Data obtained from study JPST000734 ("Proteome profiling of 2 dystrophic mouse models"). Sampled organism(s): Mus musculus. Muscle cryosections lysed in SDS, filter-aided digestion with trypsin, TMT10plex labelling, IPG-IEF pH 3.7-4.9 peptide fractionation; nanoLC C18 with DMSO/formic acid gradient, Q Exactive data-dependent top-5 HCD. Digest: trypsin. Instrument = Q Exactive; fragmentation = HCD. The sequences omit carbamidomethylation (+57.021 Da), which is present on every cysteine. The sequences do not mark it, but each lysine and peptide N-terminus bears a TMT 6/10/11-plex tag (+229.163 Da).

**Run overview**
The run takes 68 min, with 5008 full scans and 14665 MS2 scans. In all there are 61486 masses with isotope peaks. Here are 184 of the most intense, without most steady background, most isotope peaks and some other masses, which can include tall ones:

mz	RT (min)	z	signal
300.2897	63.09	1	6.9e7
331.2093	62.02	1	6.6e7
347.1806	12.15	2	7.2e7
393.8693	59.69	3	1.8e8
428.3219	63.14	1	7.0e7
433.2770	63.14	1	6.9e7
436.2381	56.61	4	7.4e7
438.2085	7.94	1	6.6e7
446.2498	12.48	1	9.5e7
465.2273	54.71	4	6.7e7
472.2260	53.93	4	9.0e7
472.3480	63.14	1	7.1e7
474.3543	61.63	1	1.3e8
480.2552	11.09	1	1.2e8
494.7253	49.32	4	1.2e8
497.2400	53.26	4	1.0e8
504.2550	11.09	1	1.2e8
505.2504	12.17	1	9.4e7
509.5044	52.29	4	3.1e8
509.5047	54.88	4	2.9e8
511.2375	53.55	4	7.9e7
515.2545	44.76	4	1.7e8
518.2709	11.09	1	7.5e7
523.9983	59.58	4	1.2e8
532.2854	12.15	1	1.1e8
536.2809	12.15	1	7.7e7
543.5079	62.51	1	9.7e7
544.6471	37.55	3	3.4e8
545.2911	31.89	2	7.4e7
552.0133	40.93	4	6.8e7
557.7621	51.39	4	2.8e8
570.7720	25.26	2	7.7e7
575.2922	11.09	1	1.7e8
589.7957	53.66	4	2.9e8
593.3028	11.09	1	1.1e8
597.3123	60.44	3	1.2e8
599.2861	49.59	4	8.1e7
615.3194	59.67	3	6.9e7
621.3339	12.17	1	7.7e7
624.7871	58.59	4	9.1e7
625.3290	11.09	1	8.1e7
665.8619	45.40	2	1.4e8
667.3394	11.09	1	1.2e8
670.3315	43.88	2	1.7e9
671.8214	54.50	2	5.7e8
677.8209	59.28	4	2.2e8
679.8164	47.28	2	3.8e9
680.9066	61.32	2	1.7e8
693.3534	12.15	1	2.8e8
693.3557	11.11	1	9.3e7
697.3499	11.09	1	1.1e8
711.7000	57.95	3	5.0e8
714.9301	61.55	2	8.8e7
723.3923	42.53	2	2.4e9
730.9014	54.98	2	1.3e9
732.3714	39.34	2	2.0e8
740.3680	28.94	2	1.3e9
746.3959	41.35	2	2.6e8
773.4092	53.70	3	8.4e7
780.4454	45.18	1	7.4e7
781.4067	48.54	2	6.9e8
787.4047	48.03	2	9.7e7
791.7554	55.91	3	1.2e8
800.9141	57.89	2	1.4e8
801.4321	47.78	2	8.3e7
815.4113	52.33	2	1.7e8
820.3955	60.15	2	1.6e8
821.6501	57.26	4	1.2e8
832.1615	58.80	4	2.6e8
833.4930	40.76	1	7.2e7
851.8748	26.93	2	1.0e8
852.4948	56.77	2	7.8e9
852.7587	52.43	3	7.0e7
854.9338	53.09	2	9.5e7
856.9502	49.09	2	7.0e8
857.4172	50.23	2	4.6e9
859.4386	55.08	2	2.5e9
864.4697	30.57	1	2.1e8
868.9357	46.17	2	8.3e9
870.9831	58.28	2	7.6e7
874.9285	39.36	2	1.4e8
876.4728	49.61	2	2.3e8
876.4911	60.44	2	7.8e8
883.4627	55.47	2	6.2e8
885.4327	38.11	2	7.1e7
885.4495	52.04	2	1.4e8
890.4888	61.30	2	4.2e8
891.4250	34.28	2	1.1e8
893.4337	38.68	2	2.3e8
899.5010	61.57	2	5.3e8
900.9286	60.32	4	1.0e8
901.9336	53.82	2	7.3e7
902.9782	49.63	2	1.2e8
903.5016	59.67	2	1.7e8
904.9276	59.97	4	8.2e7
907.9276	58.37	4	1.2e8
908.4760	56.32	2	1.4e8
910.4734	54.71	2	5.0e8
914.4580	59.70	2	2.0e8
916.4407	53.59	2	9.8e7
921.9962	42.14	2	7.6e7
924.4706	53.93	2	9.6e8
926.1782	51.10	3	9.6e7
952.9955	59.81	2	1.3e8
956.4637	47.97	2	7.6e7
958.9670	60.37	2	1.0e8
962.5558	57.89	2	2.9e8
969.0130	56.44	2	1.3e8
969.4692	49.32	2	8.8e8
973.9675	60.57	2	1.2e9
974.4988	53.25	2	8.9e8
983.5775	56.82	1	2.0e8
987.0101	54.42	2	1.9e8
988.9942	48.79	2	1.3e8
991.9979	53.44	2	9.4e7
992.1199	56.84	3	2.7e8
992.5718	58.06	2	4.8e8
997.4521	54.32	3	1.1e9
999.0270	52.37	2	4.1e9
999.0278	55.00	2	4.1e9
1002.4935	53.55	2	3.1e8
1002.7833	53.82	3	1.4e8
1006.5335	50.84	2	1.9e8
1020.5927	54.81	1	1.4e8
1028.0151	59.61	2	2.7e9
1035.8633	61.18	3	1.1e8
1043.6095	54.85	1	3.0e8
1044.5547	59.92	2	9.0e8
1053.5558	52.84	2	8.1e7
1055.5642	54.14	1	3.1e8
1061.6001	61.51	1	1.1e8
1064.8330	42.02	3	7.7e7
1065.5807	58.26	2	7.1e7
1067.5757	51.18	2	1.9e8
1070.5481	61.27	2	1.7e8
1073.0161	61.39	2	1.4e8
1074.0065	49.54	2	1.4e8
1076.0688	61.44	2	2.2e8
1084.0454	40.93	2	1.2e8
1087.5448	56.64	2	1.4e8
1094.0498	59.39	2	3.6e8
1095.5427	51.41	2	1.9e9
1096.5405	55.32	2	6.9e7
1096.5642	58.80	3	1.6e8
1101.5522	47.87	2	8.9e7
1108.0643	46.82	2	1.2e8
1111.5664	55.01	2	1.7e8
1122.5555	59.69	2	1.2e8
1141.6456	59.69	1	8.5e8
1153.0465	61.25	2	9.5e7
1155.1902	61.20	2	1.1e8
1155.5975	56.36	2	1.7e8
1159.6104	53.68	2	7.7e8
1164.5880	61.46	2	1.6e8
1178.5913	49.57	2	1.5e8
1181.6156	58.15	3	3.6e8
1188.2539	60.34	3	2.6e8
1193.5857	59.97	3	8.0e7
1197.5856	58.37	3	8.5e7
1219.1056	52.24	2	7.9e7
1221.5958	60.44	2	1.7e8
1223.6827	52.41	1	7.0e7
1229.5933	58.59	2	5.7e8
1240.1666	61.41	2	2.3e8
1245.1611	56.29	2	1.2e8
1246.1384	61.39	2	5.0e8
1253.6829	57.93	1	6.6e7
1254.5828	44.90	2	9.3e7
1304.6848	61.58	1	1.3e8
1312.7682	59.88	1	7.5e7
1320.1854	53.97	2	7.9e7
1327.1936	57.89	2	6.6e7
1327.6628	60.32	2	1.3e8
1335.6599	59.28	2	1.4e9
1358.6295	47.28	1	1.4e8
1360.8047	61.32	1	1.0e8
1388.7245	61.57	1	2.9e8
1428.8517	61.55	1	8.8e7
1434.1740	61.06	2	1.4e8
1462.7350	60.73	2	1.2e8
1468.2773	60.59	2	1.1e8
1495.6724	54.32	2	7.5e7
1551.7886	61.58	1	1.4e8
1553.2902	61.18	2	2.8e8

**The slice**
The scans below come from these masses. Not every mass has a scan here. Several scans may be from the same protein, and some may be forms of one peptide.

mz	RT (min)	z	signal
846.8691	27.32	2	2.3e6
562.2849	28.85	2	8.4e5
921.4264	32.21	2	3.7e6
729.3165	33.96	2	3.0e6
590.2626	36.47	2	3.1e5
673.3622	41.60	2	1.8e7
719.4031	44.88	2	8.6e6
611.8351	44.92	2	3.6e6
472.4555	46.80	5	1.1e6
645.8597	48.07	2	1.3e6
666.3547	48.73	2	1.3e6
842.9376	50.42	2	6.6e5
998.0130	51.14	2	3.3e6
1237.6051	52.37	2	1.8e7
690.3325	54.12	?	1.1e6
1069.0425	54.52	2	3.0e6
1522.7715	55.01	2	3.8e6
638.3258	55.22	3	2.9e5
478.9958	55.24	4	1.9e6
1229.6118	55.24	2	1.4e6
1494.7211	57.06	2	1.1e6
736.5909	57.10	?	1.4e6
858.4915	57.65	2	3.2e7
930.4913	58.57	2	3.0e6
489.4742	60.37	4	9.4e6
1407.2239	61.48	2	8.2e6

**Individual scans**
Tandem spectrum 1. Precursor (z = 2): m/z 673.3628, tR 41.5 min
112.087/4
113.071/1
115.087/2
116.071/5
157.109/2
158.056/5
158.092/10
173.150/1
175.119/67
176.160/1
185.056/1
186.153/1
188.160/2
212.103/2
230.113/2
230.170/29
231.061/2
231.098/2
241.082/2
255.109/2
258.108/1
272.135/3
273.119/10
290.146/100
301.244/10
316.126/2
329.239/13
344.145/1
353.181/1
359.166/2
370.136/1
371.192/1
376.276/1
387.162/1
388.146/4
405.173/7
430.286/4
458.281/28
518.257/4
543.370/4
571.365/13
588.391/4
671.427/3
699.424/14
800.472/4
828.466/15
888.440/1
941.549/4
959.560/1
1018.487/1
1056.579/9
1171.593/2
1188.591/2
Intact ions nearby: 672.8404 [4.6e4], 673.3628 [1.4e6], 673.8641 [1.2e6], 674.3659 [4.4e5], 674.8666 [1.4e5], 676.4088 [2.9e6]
Candidates, best first:
1) VELQELN[+0.9840]DR 99%
Source protein: Desmin (Des, P31001) (or a close relative)
Identified fragments:
R-NH3 immonium	112.09
y1-H2O+	157.11
y1-NH3+	158.09
y1+	175.12
int(QE-CO)	230.11
cleaved tag	230.17
int(N[+0.9840]D)	231.06
int(QE)	258.11
y2-H2O+	272.14
y2-NH3+	273.12
y2+	290.15
a1+	301.24
b1+	329.24
int(LN[+0.9840]D)	344.15
int(ELQ-H2O)	353.18
int(ELQ)	371.19
y3-H2O+	387.16
y3-NH3+	388.15
y3+	405.17
a2+	430.29
b2+	458.28
y4+	518.26
a3+	543.37
b3+	571.37
a4+	671.43
b4+	699.42
a5+	800.47
b5+	828.47
y7+	888.44
b6+	941.55
b7+	1056.58

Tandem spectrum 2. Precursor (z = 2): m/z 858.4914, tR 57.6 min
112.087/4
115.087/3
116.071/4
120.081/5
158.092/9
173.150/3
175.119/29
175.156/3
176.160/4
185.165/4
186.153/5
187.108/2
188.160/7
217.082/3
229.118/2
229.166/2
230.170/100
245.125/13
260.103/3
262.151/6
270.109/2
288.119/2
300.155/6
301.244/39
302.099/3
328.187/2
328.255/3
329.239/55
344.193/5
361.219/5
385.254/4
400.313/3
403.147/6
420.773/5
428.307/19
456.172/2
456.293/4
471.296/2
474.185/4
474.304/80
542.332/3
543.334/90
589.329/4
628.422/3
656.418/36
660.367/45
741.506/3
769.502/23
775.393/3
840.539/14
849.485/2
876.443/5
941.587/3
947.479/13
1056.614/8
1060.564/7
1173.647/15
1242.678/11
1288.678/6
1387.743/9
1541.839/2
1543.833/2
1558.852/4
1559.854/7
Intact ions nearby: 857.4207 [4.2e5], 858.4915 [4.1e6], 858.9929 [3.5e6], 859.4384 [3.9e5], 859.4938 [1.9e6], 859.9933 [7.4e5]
Candidates, best first:
1) VVDLLATDADIVSR 99%
Source protein: Adenylosuccinate synthetase isozyme 1 (Adss1, P28650)
Identified fragments:
R-NH3 immonium	112.09
y1-NH3+	158.09
y1+	175.12
int(VS)	187.11
int(TD)	217.08
int(DL)	229.12
cleaved tag	230.17
y2-NH3+	245.13
y2+	262.15
int(ATD-H2O)	270.11
int(ATD)	288.12
int(ADI)	300.16
a1+	301.24
int(DAD)	302.10
int(VDL)	328.19
b1+	329.24
y3-NH3+	344.19
y3+	361.22
a2+	400.31
int(TDAD)	403.15
b2+	428.31
y4-H2O+	456.29
y4+	474.30
b3+	543.33
y5+	589.33
a4+	628.42
b4+	656.42
y6+	660.37
a5+	741.51
b5+	769.50
y7+	775.39
b6+	840.54
p-H2O++	849.49
y8+	876.44
b7+	941.59
y9+	947.48
b8+	1056.61
y10+	1060.56
y11+	1173.65
b10+	1242.68
y12+	1288.68
y13+	1387.74

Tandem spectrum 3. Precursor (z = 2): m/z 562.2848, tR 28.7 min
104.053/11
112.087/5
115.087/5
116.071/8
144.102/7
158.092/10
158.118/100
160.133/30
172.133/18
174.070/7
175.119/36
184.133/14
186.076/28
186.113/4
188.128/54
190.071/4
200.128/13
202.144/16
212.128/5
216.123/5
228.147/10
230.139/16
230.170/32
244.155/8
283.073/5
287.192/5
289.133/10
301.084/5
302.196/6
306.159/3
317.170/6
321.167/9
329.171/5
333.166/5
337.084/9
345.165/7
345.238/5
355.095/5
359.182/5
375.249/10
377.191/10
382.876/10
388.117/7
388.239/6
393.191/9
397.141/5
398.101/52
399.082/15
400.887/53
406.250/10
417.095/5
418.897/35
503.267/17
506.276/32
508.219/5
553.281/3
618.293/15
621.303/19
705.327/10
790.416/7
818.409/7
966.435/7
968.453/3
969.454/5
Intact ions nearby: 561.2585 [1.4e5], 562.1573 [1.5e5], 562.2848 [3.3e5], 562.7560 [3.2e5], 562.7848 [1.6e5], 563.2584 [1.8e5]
Candidates, best first:
1) GTN[+0.9840]DSLMR 99%
Source protein: Desmin (Des, P31001)
Identified fragments:
M immonium	104.05
R-NH3 immonium	112.09
y1-NH3+	158.09
y1+	175.12
cleaved tag	230.17
b1+	287.19
y2-NH3+	289.13
y2+	306.16
b2+	388.24
b3+	503.27
y4+	506.28
p-H2O++	553.28
b4+	618.29
y5+	621.30
b5+	705.33
a6+	790.42
b6+	818.41

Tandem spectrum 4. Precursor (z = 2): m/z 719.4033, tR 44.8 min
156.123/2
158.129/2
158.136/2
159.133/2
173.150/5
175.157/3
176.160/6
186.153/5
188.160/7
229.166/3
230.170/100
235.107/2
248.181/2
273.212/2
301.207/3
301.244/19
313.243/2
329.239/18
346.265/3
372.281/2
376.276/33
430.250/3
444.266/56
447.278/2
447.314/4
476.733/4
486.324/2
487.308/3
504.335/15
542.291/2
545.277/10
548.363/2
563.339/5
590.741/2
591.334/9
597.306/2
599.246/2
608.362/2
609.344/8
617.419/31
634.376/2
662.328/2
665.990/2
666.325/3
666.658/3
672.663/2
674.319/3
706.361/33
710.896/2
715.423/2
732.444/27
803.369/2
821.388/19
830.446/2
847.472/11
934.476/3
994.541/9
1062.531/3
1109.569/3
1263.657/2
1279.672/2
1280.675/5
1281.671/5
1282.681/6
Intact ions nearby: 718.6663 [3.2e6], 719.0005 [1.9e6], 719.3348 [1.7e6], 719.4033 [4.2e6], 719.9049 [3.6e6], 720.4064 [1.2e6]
Candidates, best first:
1) VDFDDIQK 99%
Source protein: Troponin T, fast skeletal muscle (Tnnt3, Q9QZ47)
Identified fragments:
cleaved tag	230.17
a1+	301.24
b1+	329.24
y1+	376.28
b2+	444.27
y2-H2O+	486.32
y2-NH3+	487.31
y2+	504.34
a3+	563.34
b3+	591.33
y3+	617.42
b4+	706.36
p-NH3++	710.90
y4-NH3+	715.42
y4+	732.44
b5+	821.39
y5-NH3+	830.45
y5+	847.47
b6+	934.48
y6+	994.54
b7+	1062.53
y7+	1109.57

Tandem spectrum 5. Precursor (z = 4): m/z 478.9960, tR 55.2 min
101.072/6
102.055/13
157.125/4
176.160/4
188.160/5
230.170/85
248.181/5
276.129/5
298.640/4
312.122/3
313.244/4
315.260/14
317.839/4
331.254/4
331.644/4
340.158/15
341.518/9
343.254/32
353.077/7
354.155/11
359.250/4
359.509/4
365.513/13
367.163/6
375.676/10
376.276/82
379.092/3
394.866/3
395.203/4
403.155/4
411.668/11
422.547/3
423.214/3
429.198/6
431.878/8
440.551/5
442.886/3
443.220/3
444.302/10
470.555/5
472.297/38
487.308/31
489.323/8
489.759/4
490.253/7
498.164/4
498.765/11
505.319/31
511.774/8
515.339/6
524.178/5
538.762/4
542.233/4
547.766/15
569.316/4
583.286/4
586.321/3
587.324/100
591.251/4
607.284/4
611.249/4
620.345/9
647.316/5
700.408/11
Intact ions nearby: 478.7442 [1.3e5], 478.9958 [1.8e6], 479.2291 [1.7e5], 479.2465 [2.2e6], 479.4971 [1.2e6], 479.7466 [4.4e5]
Candidates, best first:
1) LEDLLQDAQDEK with a calcium ion in place of two protons (+37.947 Da); the site is not settled 90%
Source protein: Plectin (Plec, Q9QXS1)
Identified fragments:
Q immonium	101.07
E immonium	102.06
cleaved tag	230.17
a1+	315.26
b1+	343.25
int(QD[+37.9469]A)	353.08
y1-NH3+	359.25
y1+	376.28
a2+	444.30
b2+	472.30
y2-H2O+	487.31
y2+	505.32
b3-H2O+	569.32
b3+	587.32
y8++	607.28
y3+	620.35
b4+	700.41

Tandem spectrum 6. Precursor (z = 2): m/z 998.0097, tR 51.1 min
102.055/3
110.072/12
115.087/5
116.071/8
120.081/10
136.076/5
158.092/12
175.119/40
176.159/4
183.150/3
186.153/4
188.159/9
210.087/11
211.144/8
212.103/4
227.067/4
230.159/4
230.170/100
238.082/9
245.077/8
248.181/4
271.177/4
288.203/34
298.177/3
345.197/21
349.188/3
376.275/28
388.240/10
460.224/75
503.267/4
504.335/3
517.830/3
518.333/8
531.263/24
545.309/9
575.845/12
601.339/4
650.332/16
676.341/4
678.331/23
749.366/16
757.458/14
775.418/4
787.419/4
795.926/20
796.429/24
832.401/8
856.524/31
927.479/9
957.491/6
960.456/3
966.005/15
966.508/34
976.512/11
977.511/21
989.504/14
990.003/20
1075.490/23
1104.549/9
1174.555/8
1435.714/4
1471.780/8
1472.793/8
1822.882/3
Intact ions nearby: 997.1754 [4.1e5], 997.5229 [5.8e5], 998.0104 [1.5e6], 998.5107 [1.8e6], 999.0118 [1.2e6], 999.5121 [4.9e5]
Candidates, best first:
1) DDAFAM[+15.9949]QDVPLSSVVR 99%
Source protein: Large ribosomal subunit protein uL11m (Mrpl11, Q9CQF0)
Identified fragments:
F immonium	120.08
y1-NH3+	158.09
y1+	175.12
cleaved tag	230.17
int(PLS)	298.18
b1+	345.20
b2+	460.22
a3+	503.27
b3+	531.26
a4+	650.33
b4+	678.33
b5+	749.37
y7+	757.46
b6-CH4SO+	832.40
y8+	856.52
p-CH4SO++	966.01
p-CH4SO++ iso1	966.51
b8-CH4SO+	1075.49
b9-CH4SO+	1174.56

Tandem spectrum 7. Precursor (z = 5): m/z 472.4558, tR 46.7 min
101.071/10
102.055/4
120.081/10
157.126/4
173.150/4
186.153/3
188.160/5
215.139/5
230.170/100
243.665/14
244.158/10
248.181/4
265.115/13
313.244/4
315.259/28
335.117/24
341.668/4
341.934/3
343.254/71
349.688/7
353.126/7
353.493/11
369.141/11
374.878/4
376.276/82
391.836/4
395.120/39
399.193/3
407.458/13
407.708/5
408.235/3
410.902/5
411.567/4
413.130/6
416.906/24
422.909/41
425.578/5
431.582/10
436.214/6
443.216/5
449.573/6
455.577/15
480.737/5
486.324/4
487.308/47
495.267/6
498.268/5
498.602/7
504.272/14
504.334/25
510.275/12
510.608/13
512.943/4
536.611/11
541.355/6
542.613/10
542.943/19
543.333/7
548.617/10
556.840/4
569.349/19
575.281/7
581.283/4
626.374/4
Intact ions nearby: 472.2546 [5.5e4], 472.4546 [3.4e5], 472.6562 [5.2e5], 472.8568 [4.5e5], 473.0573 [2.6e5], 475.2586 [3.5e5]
Candidates, best first:
1) IPEGEKVDFDDIQK and a calcium ion in place of two protons (+37.947 Da), position not fixed by the fragments 90%
Source protein: Troponin T, fast skeletal muscle (Tnnt3, Q9QZ47)
Identified fragments:
Q immonium	101.07
E immonium	102.06
F immonium	120.08
cleaved tag	230.17
y2-NH3++	244.16
a1+	315.26
b1+	343.25
y1+	376.28
y5++	443.22
y2-H2O+	486.32
y2-NH3+	487.31
y2+	504.33
a3+	541.36
b6++	556.84
b3+	569.35
b4+	626.37

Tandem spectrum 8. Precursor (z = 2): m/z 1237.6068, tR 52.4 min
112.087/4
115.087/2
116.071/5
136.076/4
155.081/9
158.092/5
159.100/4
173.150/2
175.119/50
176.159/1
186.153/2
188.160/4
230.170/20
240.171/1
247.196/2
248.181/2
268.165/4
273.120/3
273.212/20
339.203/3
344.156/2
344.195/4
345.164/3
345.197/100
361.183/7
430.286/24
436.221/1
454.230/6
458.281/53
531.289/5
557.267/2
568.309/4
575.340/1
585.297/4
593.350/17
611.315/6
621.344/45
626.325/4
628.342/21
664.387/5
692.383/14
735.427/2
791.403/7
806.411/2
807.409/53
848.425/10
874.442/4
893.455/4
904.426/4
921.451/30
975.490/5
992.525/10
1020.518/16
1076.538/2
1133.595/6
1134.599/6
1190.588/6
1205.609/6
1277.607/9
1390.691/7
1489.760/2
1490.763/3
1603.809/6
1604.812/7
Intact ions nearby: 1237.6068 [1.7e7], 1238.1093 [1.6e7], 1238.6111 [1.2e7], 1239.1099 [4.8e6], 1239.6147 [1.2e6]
Candidates, best first:
1) DLYAN[+0.9840]NVLSGGTTM[+15.9949]YPGIADR 95%
Source protein: Actin, aortic smooth muscle (Acta2, P62737) (or a close relative)
Identified fragments:
R-NH3 immonium	112.09
Y immonium	136.08
int(PG)	155.08
y1-NH3+	158.09
y1+	175.12
cleaved tag	230.17
int(PGI)	268.17
y2-NH3+	273.12
int(PGIA)	339.20
y3-NH3+	344.16
b1+	345.20
y3+	361.18
a2+	430.29
int(PGIAD)	454.23
b2+	458.28
y5+	531.29
a3+	593.35
y6-NH3+	611.32
b3+	621.34
y6+	628.34
a4+	664.39
b4+	692.38
y7+	791.40
b5+	807.41
y8-CH4SO+	874.44
a6+	893.46
b6-NH3+	904.43
b6+	921.45
y9-CH4SO+	975.49
a7+	992.53
b7+	1020.52
y10-CH4SO+	1076.54
b8+	1133.60
b8+ iso1	1134.60
p-CH4SO++	1205.61
y13-CH4SO+	1277.61
y14-CH4SO+	1390.69
y15-CH4SO+	1489.76
y16-CH4SO+	1603.81
y16-CH4SO+ iso1	1604.81

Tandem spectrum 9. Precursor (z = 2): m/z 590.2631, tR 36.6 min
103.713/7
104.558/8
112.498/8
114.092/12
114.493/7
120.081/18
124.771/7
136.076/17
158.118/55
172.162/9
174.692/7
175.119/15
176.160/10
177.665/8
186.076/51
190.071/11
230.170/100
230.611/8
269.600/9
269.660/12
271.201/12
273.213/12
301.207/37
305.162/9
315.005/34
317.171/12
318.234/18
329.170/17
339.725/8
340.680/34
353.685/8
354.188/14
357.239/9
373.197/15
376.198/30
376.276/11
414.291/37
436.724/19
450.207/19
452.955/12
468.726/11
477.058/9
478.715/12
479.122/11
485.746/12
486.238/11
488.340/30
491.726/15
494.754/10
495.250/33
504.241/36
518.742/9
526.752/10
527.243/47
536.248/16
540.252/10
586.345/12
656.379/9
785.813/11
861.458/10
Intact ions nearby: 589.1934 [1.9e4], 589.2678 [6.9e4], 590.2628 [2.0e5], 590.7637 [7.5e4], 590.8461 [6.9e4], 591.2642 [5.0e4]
Candidates, best first: unidentified

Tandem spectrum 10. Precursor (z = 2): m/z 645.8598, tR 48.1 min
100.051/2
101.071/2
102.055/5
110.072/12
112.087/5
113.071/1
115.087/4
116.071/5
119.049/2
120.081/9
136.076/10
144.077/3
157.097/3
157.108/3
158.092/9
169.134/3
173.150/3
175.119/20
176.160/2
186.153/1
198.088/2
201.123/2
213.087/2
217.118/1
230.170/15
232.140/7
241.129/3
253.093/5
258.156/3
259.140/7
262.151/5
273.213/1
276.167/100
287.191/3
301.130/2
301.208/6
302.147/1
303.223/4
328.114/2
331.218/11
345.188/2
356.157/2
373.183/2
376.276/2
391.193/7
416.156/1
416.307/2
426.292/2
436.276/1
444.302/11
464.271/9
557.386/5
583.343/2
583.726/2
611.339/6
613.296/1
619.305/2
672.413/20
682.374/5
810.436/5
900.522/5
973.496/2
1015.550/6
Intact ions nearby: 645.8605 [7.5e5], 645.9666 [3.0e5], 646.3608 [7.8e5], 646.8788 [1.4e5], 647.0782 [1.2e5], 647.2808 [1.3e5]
Candidates, best first:
1) TLLDIDN[+0.9840]TR 99%
Source protein: Keratin, type I cytoskeletal 9 (KRT9, P35527, Homo sapiens) (or a close relative), a common contaminant
Identified fragments:
R-NH3 immonium	112.09
y1-H2O+	157.11
y1-NH3+	158.09
y1+	175.12
cleaved tag	230.17
y2-H2O+	258.16
y2-NH3+	259.14
y2+	276.17
a1+	303.22
b1+	331.22
y3-H2O+	373.18
y3+	391.19
a2+	416.31
b2-H2O+	426.29
b2+	444.30
b3+	557.39
y5+	619.31
b4+	672.41
b6+	900.52
b7+	1015.55

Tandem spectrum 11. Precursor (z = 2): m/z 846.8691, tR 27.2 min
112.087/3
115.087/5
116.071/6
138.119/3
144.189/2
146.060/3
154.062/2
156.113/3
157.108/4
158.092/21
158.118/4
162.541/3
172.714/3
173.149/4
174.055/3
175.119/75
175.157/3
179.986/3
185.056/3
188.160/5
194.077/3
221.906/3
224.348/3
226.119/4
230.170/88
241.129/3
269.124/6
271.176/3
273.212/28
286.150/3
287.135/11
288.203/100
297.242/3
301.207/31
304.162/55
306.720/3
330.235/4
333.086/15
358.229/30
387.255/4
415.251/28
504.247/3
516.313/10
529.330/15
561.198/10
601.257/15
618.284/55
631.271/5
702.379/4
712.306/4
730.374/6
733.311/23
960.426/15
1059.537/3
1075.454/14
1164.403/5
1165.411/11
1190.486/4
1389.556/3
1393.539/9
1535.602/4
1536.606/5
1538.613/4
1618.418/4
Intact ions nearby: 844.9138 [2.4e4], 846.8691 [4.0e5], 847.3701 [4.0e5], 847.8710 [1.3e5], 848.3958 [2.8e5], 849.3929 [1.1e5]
Candidates, best first:
1) AGGPW[+31.9898]DDDNAEER 90%
Source protein: Microtubule-associated protein (Map4, A0A0G2JFH2)
Identified fragments:
R-NH3 immonium	112.09
y1-H2O+	157.11
y1-NH3+	158.09
y1+	175.12
cleaved tag	230.17
a1+	273.21
y2-H2O+	286.15
y2-NH3+	287.14
b1+	301.21
y2+	304.16
a2+	330.24
b2+	358.23
a3+	387.26
b3+	415.25
y4+	504.25
y5-NH3+	601.26
y5+	618.28
a5+	702.38
b5+	730.37
y6+	733.31
b7+	960.43
b8+	1075.45
y9-NH3+	1164.40

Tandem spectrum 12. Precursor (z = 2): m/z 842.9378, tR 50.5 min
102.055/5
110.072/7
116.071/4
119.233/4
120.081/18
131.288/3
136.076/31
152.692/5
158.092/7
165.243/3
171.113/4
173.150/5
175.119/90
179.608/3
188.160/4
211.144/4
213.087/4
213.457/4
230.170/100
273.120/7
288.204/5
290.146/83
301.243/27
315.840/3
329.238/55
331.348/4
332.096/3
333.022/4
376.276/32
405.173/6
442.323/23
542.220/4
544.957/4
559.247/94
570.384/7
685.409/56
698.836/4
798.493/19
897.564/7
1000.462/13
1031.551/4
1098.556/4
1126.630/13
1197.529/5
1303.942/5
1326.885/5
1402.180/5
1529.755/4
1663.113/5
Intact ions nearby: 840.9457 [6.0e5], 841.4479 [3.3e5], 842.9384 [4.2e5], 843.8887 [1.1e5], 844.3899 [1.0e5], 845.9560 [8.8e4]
Candidates, best first:
1) VLQDLVNDGPDDR 99%
Source protein: PDZ and LIM domain protein 3 (Pdlim3, O70209)
Identified fragments:
y1-NH3+	158.09
y1+	175.12
int(PD)	213.09
cleaved tag	230.17
y2-NH3+	273.12
y2+	290.15
a1+	301.24
b1+	329.24
y3+	405.17
b2+	442.32
y5-NH3+	542.22
y5+	559.25
b3+	570.38
b4+	685.41
b5+	798.49
b6+	897.56
y9+	1000.46
b8+	1126.63

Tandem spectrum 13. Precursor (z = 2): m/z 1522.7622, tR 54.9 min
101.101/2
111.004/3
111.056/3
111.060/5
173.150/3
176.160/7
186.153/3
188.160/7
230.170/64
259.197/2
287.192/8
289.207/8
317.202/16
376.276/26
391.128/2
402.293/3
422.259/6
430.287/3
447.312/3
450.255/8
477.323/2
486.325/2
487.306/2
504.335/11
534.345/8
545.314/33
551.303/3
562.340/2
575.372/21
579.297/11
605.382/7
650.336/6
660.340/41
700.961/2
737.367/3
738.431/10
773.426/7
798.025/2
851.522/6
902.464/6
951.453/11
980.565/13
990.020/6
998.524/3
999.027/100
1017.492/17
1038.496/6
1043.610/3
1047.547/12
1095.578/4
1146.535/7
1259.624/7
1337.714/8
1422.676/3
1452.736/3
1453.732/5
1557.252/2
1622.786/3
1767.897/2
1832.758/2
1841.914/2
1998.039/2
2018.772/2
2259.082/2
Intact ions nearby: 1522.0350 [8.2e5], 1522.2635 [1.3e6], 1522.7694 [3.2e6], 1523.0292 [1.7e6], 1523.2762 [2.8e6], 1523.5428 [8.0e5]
Candidates, best first:
1) GYEASVDSLTFGAVTGPDPSEEAGTK isolated at M+1 99%
Source protein: Protein-glutamine gamma-glutamyltransferase 2 (Tgm2, P21981)
Identified fragments:
cleaved tag	230.17
a1+	259.20
b1+	287.19
y1+	376.28
a2+	422.26
b2+	450.26
y2+	477.32
y3+	534.35
a3+	551.30
b3+	579.30
y4+	605.38
b4+	650.34
b5+	737.37
b7+	951.45
b8+	1038.50
y8+	1047.55
y10+	1259.62

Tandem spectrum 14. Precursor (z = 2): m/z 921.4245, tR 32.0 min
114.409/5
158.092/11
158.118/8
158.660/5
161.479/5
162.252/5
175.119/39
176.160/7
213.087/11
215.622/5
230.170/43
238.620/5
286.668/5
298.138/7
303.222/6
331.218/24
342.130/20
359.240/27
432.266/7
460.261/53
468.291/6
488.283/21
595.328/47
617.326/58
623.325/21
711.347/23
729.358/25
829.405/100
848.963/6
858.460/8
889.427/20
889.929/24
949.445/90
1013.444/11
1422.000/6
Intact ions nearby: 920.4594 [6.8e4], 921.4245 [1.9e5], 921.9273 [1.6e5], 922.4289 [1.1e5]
Candidates, best first:
1) TEYM[+15.9949]QDPDEEALR 99%
Source protein: Isoform 2 of LIM domain-binding protein 3 (Ldb3, Q9JKS4-2) (or a close relative)
Identified fragments:
y1-NH3+	158.09
y1+	175.12
int(DP)	213.09
cleaved tag	230.17
a1+	303.22
b1+	331.22
int(PDE)	342.13
y3+	359.24
a2+	432.27
b2+	460.26
y4+	488.28
a3+	595.33
y5+	617.33
b3+	623.33
y7+	829.41
p-CH4SO++	889.43
p-CH4SO++ iso1	889.93
b6-CH4SO+	949.45
b6+	1013.44

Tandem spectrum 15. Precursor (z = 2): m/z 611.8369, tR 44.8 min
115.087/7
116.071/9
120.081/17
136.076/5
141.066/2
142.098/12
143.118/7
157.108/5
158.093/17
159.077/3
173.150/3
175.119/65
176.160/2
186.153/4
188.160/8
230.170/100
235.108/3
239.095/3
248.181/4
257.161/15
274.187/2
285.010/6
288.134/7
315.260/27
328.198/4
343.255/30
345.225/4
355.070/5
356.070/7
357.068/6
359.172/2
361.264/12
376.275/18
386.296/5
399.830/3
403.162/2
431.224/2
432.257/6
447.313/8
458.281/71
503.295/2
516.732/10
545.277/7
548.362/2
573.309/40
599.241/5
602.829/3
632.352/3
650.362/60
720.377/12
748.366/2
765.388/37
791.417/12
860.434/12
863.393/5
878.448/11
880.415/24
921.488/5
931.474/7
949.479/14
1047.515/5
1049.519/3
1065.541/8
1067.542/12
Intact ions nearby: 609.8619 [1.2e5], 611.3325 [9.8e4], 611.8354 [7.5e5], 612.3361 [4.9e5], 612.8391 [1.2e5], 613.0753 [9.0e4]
Candidates, best first:
1) LN[+0.9840]DFASAVR 99%
Source protein: Cytochrome c oxidase subunit 5A, mitochondrial (Cox5a, P12787)
Identified fragments:
F immonium	120.08
int(AS-H2O)	141.07
y1-H2O+	157.11
y1-NH3+	158.09
int(AS)	159.08
y1+	175.12
cleaved tag	230.17
y2-NH3+	257.16
y2+	274.19
a1+	315.26
y3-NH3+	328.20
b1+	343.26
y3+	345.23
y4+	432.26
b2+	458.28
y5+	503.30
b3+	573.31
p-H2O++	602.83
y6-H2O+	632.35
y6+	650.36
b4+	720.38
y7-NH3+	748.37
y7+	765.39
b5+	791.42
b6-H2O+	860.43
y8-NH3+	863.39
b6+	878.45
y8+	880.42
a7+	921.49
b7-H2O+	931.47
b7+	949.48

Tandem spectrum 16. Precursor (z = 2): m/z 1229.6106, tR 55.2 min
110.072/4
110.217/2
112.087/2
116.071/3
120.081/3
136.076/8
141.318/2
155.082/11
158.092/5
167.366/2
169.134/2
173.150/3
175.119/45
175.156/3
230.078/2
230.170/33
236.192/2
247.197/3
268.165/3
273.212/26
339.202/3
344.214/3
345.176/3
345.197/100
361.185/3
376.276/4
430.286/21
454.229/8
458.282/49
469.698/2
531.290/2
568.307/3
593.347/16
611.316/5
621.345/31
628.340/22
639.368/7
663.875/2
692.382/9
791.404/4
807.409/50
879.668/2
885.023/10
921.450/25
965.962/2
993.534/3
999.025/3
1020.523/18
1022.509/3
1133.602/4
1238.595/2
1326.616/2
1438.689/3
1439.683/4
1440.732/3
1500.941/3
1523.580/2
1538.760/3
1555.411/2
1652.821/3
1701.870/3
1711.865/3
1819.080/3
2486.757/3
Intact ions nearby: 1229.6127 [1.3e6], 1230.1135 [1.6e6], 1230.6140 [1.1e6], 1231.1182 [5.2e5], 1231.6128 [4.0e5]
Relative to scan 8, this peptide measures about 15.99 Da lighter. The peaks in common include that scan's b6+, b7+, b8+, y1+, y3+, y5+, y6+ and y7+.
Candidates, best first:
1) DLYAN[+0.9840]NVLSGGTTMYPGIADR 98%
Source protein: Actin, aortic smooth muscle (Acta2, P62737) (or a close relative)
Identified fragments:
R-NH3 immonium	112.09
Y immonium	136.08
int(PG)	155.08
y1-NH3+	158.09
y1+	175.12
int(N[+0.9840]N)	230.08
cleaved tag	230.17
int(PGI)	268.17
int(PGIA)	339.20
b1+	345.20
y3+	361.19
a2+	430.29
int(PGIAD)	454.23
b2+	458.28
y5+	531.29
a3+	593.35
y6-NH3+	611.32
b3+	621.35
y6+	628.34
b4+	692.38
y7+	791.40
b5+	807.41
b6+	921.45
b7+	1020.52
b8+	1133.60
y12+	1238.60
y14+	1438.69
y14+ iso1	1439.68

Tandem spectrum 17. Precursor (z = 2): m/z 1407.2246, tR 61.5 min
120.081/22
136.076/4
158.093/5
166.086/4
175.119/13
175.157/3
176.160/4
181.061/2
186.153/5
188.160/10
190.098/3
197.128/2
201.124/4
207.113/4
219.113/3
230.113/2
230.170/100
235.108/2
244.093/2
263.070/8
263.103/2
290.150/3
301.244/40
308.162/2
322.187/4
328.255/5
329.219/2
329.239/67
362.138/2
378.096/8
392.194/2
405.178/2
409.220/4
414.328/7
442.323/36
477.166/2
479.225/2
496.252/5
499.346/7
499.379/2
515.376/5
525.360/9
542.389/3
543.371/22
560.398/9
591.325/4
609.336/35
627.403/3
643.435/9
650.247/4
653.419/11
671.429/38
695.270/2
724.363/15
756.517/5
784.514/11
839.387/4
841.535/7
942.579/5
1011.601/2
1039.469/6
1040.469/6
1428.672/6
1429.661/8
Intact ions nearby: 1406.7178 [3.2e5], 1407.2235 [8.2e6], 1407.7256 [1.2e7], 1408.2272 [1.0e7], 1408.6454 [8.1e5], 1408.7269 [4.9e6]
Candidates, best first:
1) VLTQIGTSIQDFLEAEDDLSSFR 99%
Source protein: Periostin (Postn, Q62009)
Identified fragments:
F immonium	120.08
y1-NH3+	158.09
y1+	175.12
int(SI)	201.12
int(SF-CO)	207.11
int(TQ)	230.11
cleaved tag	230.17
int(SF)	235.11
int(QD)	244.09
int(DF)	263.10
a1+	301.24
y2+	322.19
b1+	329.24
y3-NH3+	392.19
y3+	409.22
a2+	414.33
b2+	442.32
y4-NH3+	479.23
y4+	496.25
a3+	515.38
b3-H2O+	525.36
b3+	543.37
y5-H2O+	591.33
y5+	609.34
a4+	643.44
b4-H2O+	653.42
b4+	671.43
y6+	724.36
a5+	756.52
b5+	784.51
y7+	839.39
b6+	841.54
b7+	942.58
b8-H2O+	1011.60
y9+	1039.47
y9+ iso1	1040.47
y12+	1428.67

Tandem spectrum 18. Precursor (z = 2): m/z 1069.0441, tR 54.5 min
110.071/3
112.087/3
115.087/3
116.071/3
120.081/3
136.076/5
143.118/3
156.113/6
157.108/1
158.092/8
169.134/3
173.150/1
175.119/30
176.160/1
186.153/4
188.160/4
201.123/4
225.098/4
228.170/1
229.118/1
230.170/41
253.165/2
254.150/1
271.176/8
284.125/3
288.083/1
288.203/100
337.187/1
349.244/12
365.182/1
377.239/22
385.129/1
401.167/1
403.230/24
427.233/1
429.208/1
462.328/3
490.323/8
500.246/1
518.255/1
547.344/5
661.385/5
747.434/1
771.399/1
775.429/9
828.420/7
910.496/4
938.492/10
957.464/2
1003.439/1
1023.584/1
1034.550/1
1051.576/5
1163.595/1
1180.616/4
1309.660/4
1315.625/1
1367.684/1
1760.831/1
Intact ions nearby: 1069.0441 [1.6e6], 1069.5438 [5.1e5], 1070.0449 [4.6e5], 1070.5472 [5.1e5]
Candidates, best first:
1) FLGNNYLEEGPVGN[+0.9840]DIR 99%
Source protein: AMP deaminase 1 (Ampd1, Q3V1D3)
Identified fragments:
R-NH3 immonium	112.09
F immonium	120.08
Y immonium	136.08
y1-H2O+	157.11
y1-NH3+	158.09
y1+	175.12
int(DI-CO)	201.12
int(DI)	229.12
cleaved tag	230.17
int(GPV)	254.15
y2-NH3+	271.18
int(EGP)	284.13
int(GN[+0.9840]D)	288.08
y2+	288.20
a1+	349.24
b1+	377.24
int(GN[+0.9840]DI)	401.17
y3+	403.23
a2+	462.33
b2+	490.32
y4-H2O+	500.25
y4+	518.26
b3+	547.34
b4+	661.39
a5+	747.43
y7+	771.40
b5+	775.43
y8+	828.42
a6+	910.50
b6+	938.49
y9+	957.46
a7+	1023.58
b7-NH3+	1034.55
b7+	1051.58
b8-NH3+	1163.60
b8+	1180.62
b9+	1309.66
y16+	1760.83

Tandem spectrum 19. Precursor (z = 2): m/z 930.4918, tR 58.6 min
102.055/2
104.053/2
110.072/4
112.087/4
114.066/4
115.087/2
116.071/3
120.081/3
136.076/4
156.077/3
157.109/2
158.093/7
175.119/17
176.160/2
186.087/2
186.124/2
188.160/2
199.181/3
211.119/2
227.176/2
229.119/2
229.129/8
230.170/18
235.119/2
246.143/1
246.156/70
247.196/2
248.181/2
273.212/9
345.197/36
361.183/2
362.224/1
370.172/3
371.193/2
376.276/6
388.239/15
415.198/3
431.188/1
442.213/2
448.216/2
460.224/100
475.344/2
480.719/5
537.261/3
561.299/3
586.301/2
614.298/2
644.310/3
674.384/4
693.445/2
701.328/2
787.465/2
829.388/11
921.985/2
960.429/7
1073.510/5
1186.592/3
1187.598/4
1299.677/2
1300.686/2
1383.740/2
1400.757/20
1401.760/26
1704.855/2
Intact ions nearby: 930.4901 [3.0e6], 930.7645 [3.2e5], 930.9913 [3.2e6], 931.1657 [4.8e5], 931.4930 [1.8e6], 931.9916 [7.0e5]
Candidates, best first:
1) DDPSGQMLLLLSDAR 99%
Source protein: Plectin (Plec, Q9QXS1)
Identified fragments:
M immonium	104.05
R-NH3 immonium	112.09
y1-H2O+	157.11
y1-NH3+	158.09
y1+	175.12
int(GQ)	186.09
int(LL-CO)	199.18
int(LL)	227.18
y2-NH3+	229.13
cleaved tag	230.17
y2+	246.16
b1+	345.20
y3+	361.18
int(PSGQ)	370.17
y4-NH3+	431.19
b2-H2O+	442.21
y4+	448.22
b2+	460.22
y5+	561.30
int(PSGQML)	614.30
b4+	644.31
y6+	674.38
b5+	701.33
y7+	787.47
b6+	829.39
p-NH3++	921.99
b7+	960.43
b8+	1073.51
b9+	1186.59
b9+ iso1	1187.60
b10+	1299.68
b10+ iso1	1300.69
y13-NH3+	1383.74
y13+	1400.76
y13+ iso1	1401.76

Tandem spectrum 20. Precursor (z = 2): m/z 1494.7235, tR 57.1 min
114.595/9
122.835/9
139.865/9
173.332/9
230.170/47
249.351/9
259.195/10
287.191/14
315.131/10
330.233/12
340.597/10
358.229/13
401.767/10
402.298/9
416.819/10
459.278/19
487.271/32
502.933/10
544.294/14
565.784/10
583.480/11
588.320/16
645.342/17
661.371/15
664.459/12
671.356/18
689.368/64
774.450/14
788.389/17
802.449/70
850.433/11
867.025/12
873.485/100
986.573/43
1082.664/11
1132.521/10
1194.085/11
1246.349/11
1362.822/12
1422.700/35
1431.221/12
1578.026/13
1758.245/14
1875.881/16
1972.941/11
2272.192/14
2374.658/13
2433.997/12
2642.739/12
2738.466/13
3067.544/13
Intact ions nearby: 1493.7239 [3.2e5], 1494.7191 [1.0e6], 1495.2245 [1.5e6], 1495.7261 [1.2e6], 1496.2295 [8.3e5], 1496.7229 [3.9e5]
Candidates, best first:
1) GAETTLALPM[+15.9949]ASDLELYDVTENSM[+15.9949]R 90%
Source protein: Collagen alpha-1(XIV) chain (Col14a1, Q80X19)
Identified fragments:
cleaved tag	230.17
a1+	259.20
b1+	287.19
a2+	330.23
b2+	358.23
a3+	459.28
b3+	487.27
b4+	588.32
a5+	661.37
b5-H2O+	671.36
b5+	689.37
y7-CH4SO+	788.39
b6+	802.45
b7+	873.49
b8+	986.57

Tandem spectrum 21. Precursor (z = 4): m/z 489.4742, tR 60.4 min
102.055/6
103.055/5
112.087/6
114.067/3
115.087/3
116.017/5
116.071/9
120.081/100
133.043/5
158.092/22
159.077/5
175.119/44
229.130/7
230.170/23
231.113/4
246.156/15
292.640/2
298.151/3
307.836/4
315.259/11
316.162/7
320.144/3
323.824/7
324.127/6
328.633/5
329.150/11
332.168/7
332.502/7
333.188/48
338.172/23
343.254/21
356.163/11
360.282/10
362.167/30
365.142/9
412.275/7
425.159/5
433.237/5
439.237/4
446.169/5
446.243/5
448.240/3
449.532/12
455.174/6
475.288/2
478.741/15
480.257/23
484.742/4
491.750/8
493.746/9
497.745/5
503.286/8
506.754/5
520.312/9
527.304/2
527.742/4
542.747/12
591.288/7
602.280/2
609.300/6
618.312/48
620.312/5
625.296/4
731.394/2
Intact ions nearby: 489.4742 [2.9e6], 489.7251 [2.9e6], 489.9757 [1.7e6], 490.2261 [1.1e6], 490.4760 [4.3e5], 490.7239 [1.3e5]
Candidates, best first:
1) ICDLLSDFDEFSAR plus a calcium ion in place of two protons (+37.947 Da), site not determined 90%
Source protein: Adenylosuccinate synthetase isozyme 1 (Adss1, P28650)
Identified fragments:
R-NH3 immonium	112.09
F immonium	120.08
C(cam) immonium	133.04
y1-NH3+	158.09
int(SA)	159.08
y1+	175.12
y2-NH3+	229.13
cleaved tag	230.17
y2+	246.16
a1+	315.26
y3-NH3+	316.16
y5++	324.13
y3+	333.19
b1+	343.25
y7-H2O++	446.17
y7++	455.17
a2+	475.29
y4+	480.26
b2+	503.29
b3+	618.31
b4+	731.39

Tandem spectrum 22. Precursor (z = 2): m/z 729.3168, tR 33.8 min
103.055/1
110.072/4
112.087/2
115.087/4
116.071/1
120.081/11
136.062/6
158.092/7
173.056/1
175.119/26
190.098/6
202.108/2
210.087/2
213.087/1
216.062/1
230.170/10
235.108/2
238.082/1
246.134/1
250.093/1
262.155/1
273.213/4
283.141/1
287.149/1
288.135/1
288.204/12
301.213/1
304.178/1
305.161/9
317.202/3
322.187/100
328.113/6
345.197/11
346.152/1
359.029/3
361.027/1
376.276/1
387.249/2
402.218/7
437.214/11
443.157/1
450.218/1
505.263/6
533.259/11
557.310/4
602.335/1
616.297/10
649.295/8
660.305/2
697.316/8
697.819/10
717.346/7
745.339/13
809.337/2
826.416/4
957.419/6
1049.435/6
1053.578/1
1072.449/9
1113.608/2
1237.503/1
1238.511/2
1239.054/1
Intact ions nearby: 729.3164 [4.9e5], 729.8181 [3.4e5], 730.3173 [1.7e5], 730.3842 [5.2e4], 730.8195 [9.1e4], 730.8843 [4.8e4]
Candidates, best first:
1) N[+0.9840]GMM[+15.9949]EPDDFR 98%
Source protein: Alpha-actinin-3 (Actn3, O88990)
Identified fragments:
R-NH3 immonium	112.09
F immonium	120.08
y1-NH3+	158.09
y1+	175.12
int(PD)	213.09
cleaved tag	230.17
y2-H2O+	304.18
y2-NH3+	305.16
a1+	317.20
y2+	322.19
int(PDD)	328.11
b1+	345.20
b2+	402.22
y3+	437.21
a3+	505.26
b3+	533.26
b4-CH4SO+	616.30
y5+	649.30
p-CH4SO++	697.32
p-CH4SO++ iso1	697.82
b5-CH4SO+	745.34
b5+	809.34
b7-CH4SO+	957.42
y9-CH4SO+	1049.44
b8-CH4SO+	1072.45

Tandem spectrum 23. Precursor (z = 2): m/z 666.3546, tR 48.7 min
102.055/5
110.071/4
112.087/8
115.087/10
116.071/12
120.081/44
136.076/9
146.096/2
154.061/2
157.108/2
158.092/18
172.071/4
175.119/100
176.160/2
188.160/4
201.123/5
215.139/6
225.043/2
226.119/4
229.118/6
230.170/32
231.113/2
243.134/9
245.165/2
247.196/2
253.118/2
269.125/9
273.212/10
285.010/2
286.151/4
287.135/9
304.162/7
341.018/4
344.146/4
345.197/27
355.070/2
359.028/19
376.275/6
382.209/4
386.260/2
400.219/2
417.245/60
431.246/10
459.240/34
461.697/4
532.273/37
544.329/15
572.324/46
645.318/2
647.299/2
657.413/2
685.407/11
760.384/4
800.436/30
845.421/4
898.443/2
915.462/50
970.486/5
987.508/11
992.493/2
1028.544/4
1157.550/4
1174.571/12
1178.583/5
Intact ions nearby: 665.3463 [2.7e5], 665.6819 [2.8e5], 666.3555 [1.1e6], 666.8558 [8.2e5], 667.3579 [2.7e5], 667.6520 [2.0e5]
Candidates, best first:
1) DNLIDDLQ[+0.9840]R 99%
Source protein: Desmin (Des, P31001)
Identified fragments:
R-NH3 immonium	112.09
y1-H2O+	157.11
y1-NH3+	158.09
y1+	175.12
int(ID-CO)	201.12
int(LQ[+0.9840]-CO)	215.14
int(ID)	229.12
cleaved tag	230.17
int(LQ[+0.9840])	243.13
y2-H2O+	286.15
y2-NH3+	287.14
y2+	304.16
int(IDD)	344.15
b1+	345.20
y3-NH3+	400.22
y3+	417.25
a2+	431.25
b2+	459.24
y4+	532.27
a3+	544.33
b3+	572.32
y5+	647.30
a4+	657.41
b4+	685.41
y6+	760.38
b5+	800.44
b6-NH3+	898.44
b6+	915.46
y8-NH3+	970.49
y8+	987.51
b7+	1028.54

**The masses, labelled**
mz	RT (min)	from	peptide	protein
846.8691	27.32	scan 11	AGGPW[+31.9898]DDDNAEER	Map4
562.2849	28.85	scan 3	GTN[+0.9840]DSLMR	Des
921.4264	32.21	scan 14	TEYM[+15.9949]QDPDEEALR	Ldb3 (or a close relative)
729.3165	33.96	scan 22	N[+0.9840]GMM[+15.9949]EPDDFR	Actn3
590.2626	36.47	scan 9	unknown	-
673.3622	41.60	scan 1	VELQELN[+0.9840]DR	Des (or a close relative)
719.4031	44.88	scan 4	VDFDDIQK	Tnnt3
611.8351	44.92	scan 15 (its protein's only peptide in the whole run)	LN[+0.9840]DFASAVR	Cox5a (rests on one peptide)
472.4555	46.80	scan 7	IPEGEKVDFDDIQK with a calcium ion in place of two protons (+37.947 Da); the site is not settled	Tnnt3
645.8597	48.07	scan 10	TLLDIDN[+0.9840]TR	KRT9 of Homo sapiens (or a close relative), a contaminant
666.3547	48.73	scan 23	DNLIDDLQ[+0.9840]R	Des
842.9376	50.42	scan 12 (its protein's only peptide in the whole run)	VLQDLVNDGPDDR	Pdlim3 (rests on one peptide)
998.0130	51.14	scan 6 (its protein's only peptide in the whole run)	DDAFAM[+15.9949]QDVPLSSVVR	Mrpl11 (rests on one peptide)
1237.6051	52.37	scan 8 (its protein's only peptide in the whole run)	DLYAN[+0.9840]NVLSGGTTM[+15.9949]YPGIADR	Acta2 (or a close relative) (rests on one peptide)
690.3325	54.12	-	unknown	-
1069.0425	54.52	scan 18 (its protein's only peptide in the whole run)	FLGNNYLEEGPVGN[+0.9840]DIR	Ampd1 (rests on one peptide)
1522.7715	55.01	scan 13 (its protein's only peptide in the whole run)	GYEASVDSLTFGAVTGPDPSEEAGTK isolated at M+1	Tgm2 (rests on one peptide)
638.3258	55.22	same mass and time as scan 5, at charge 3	LEDLLQDAQDEK with a calcium ion in place of two protons (+37.947 Da) (unlocalised)	Plec
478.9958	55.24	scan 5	LEDLLQDAQDEK with a calcium ion in place of two protons (+37.947 Da); the site is not settled	Plec
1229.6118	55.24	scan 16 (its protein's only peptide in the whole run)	DLYAN[+0.9840]NVLSGGTTMYPGIADR	Acta2 (or a close relative) (rests on one peptide)
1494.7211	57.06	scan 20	GAETTLALPM[+15.9949]ASDLELYDVTENSM[+15.9949]R	Col14a1
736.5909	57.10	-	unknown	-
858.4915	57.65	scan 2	VVDLLATDADIVSR	Adss1
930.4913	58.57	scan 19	DDPSGQMLLLLSDAR	Plec
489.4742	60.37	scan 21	ICDLLSDFDEFSAR and a calcium ion in place of two protons (+37.947 Da), position not fixed by the fragments	Adss1
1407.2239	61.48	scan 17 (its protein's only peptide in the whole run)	VLTQIGTSIQDFLEAEDDLSSFR	Postn (rests on one peptide)

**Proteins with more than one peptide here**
- Scans 1, 3 and 23: 3 peptides of Desmin (Des, P31001). These scans cover residues 109-117, 180-188 and 339-346 of its 469 residues. 1 of the peptides could also come from a close relative.
- Scans 2 and 21: 2 peptides of Adenylosuccinate synthetase isozyme 1 (Adss1, P28650). These scans cover residues 49-62 and 182-195 of its 457 residues.
- Scans 4 and 7: 2 peptides of Troponin T, fast skeletal muscle (Tnnt3, Q9QZ47). These scans cover residues 62-75 of its 272 residues.
- Scans 5 and 19: 2 peptides of Plectin (Plec, Q9QXS1). These scans cover residues 905-916 and 4011-4025 of its 4691 residues.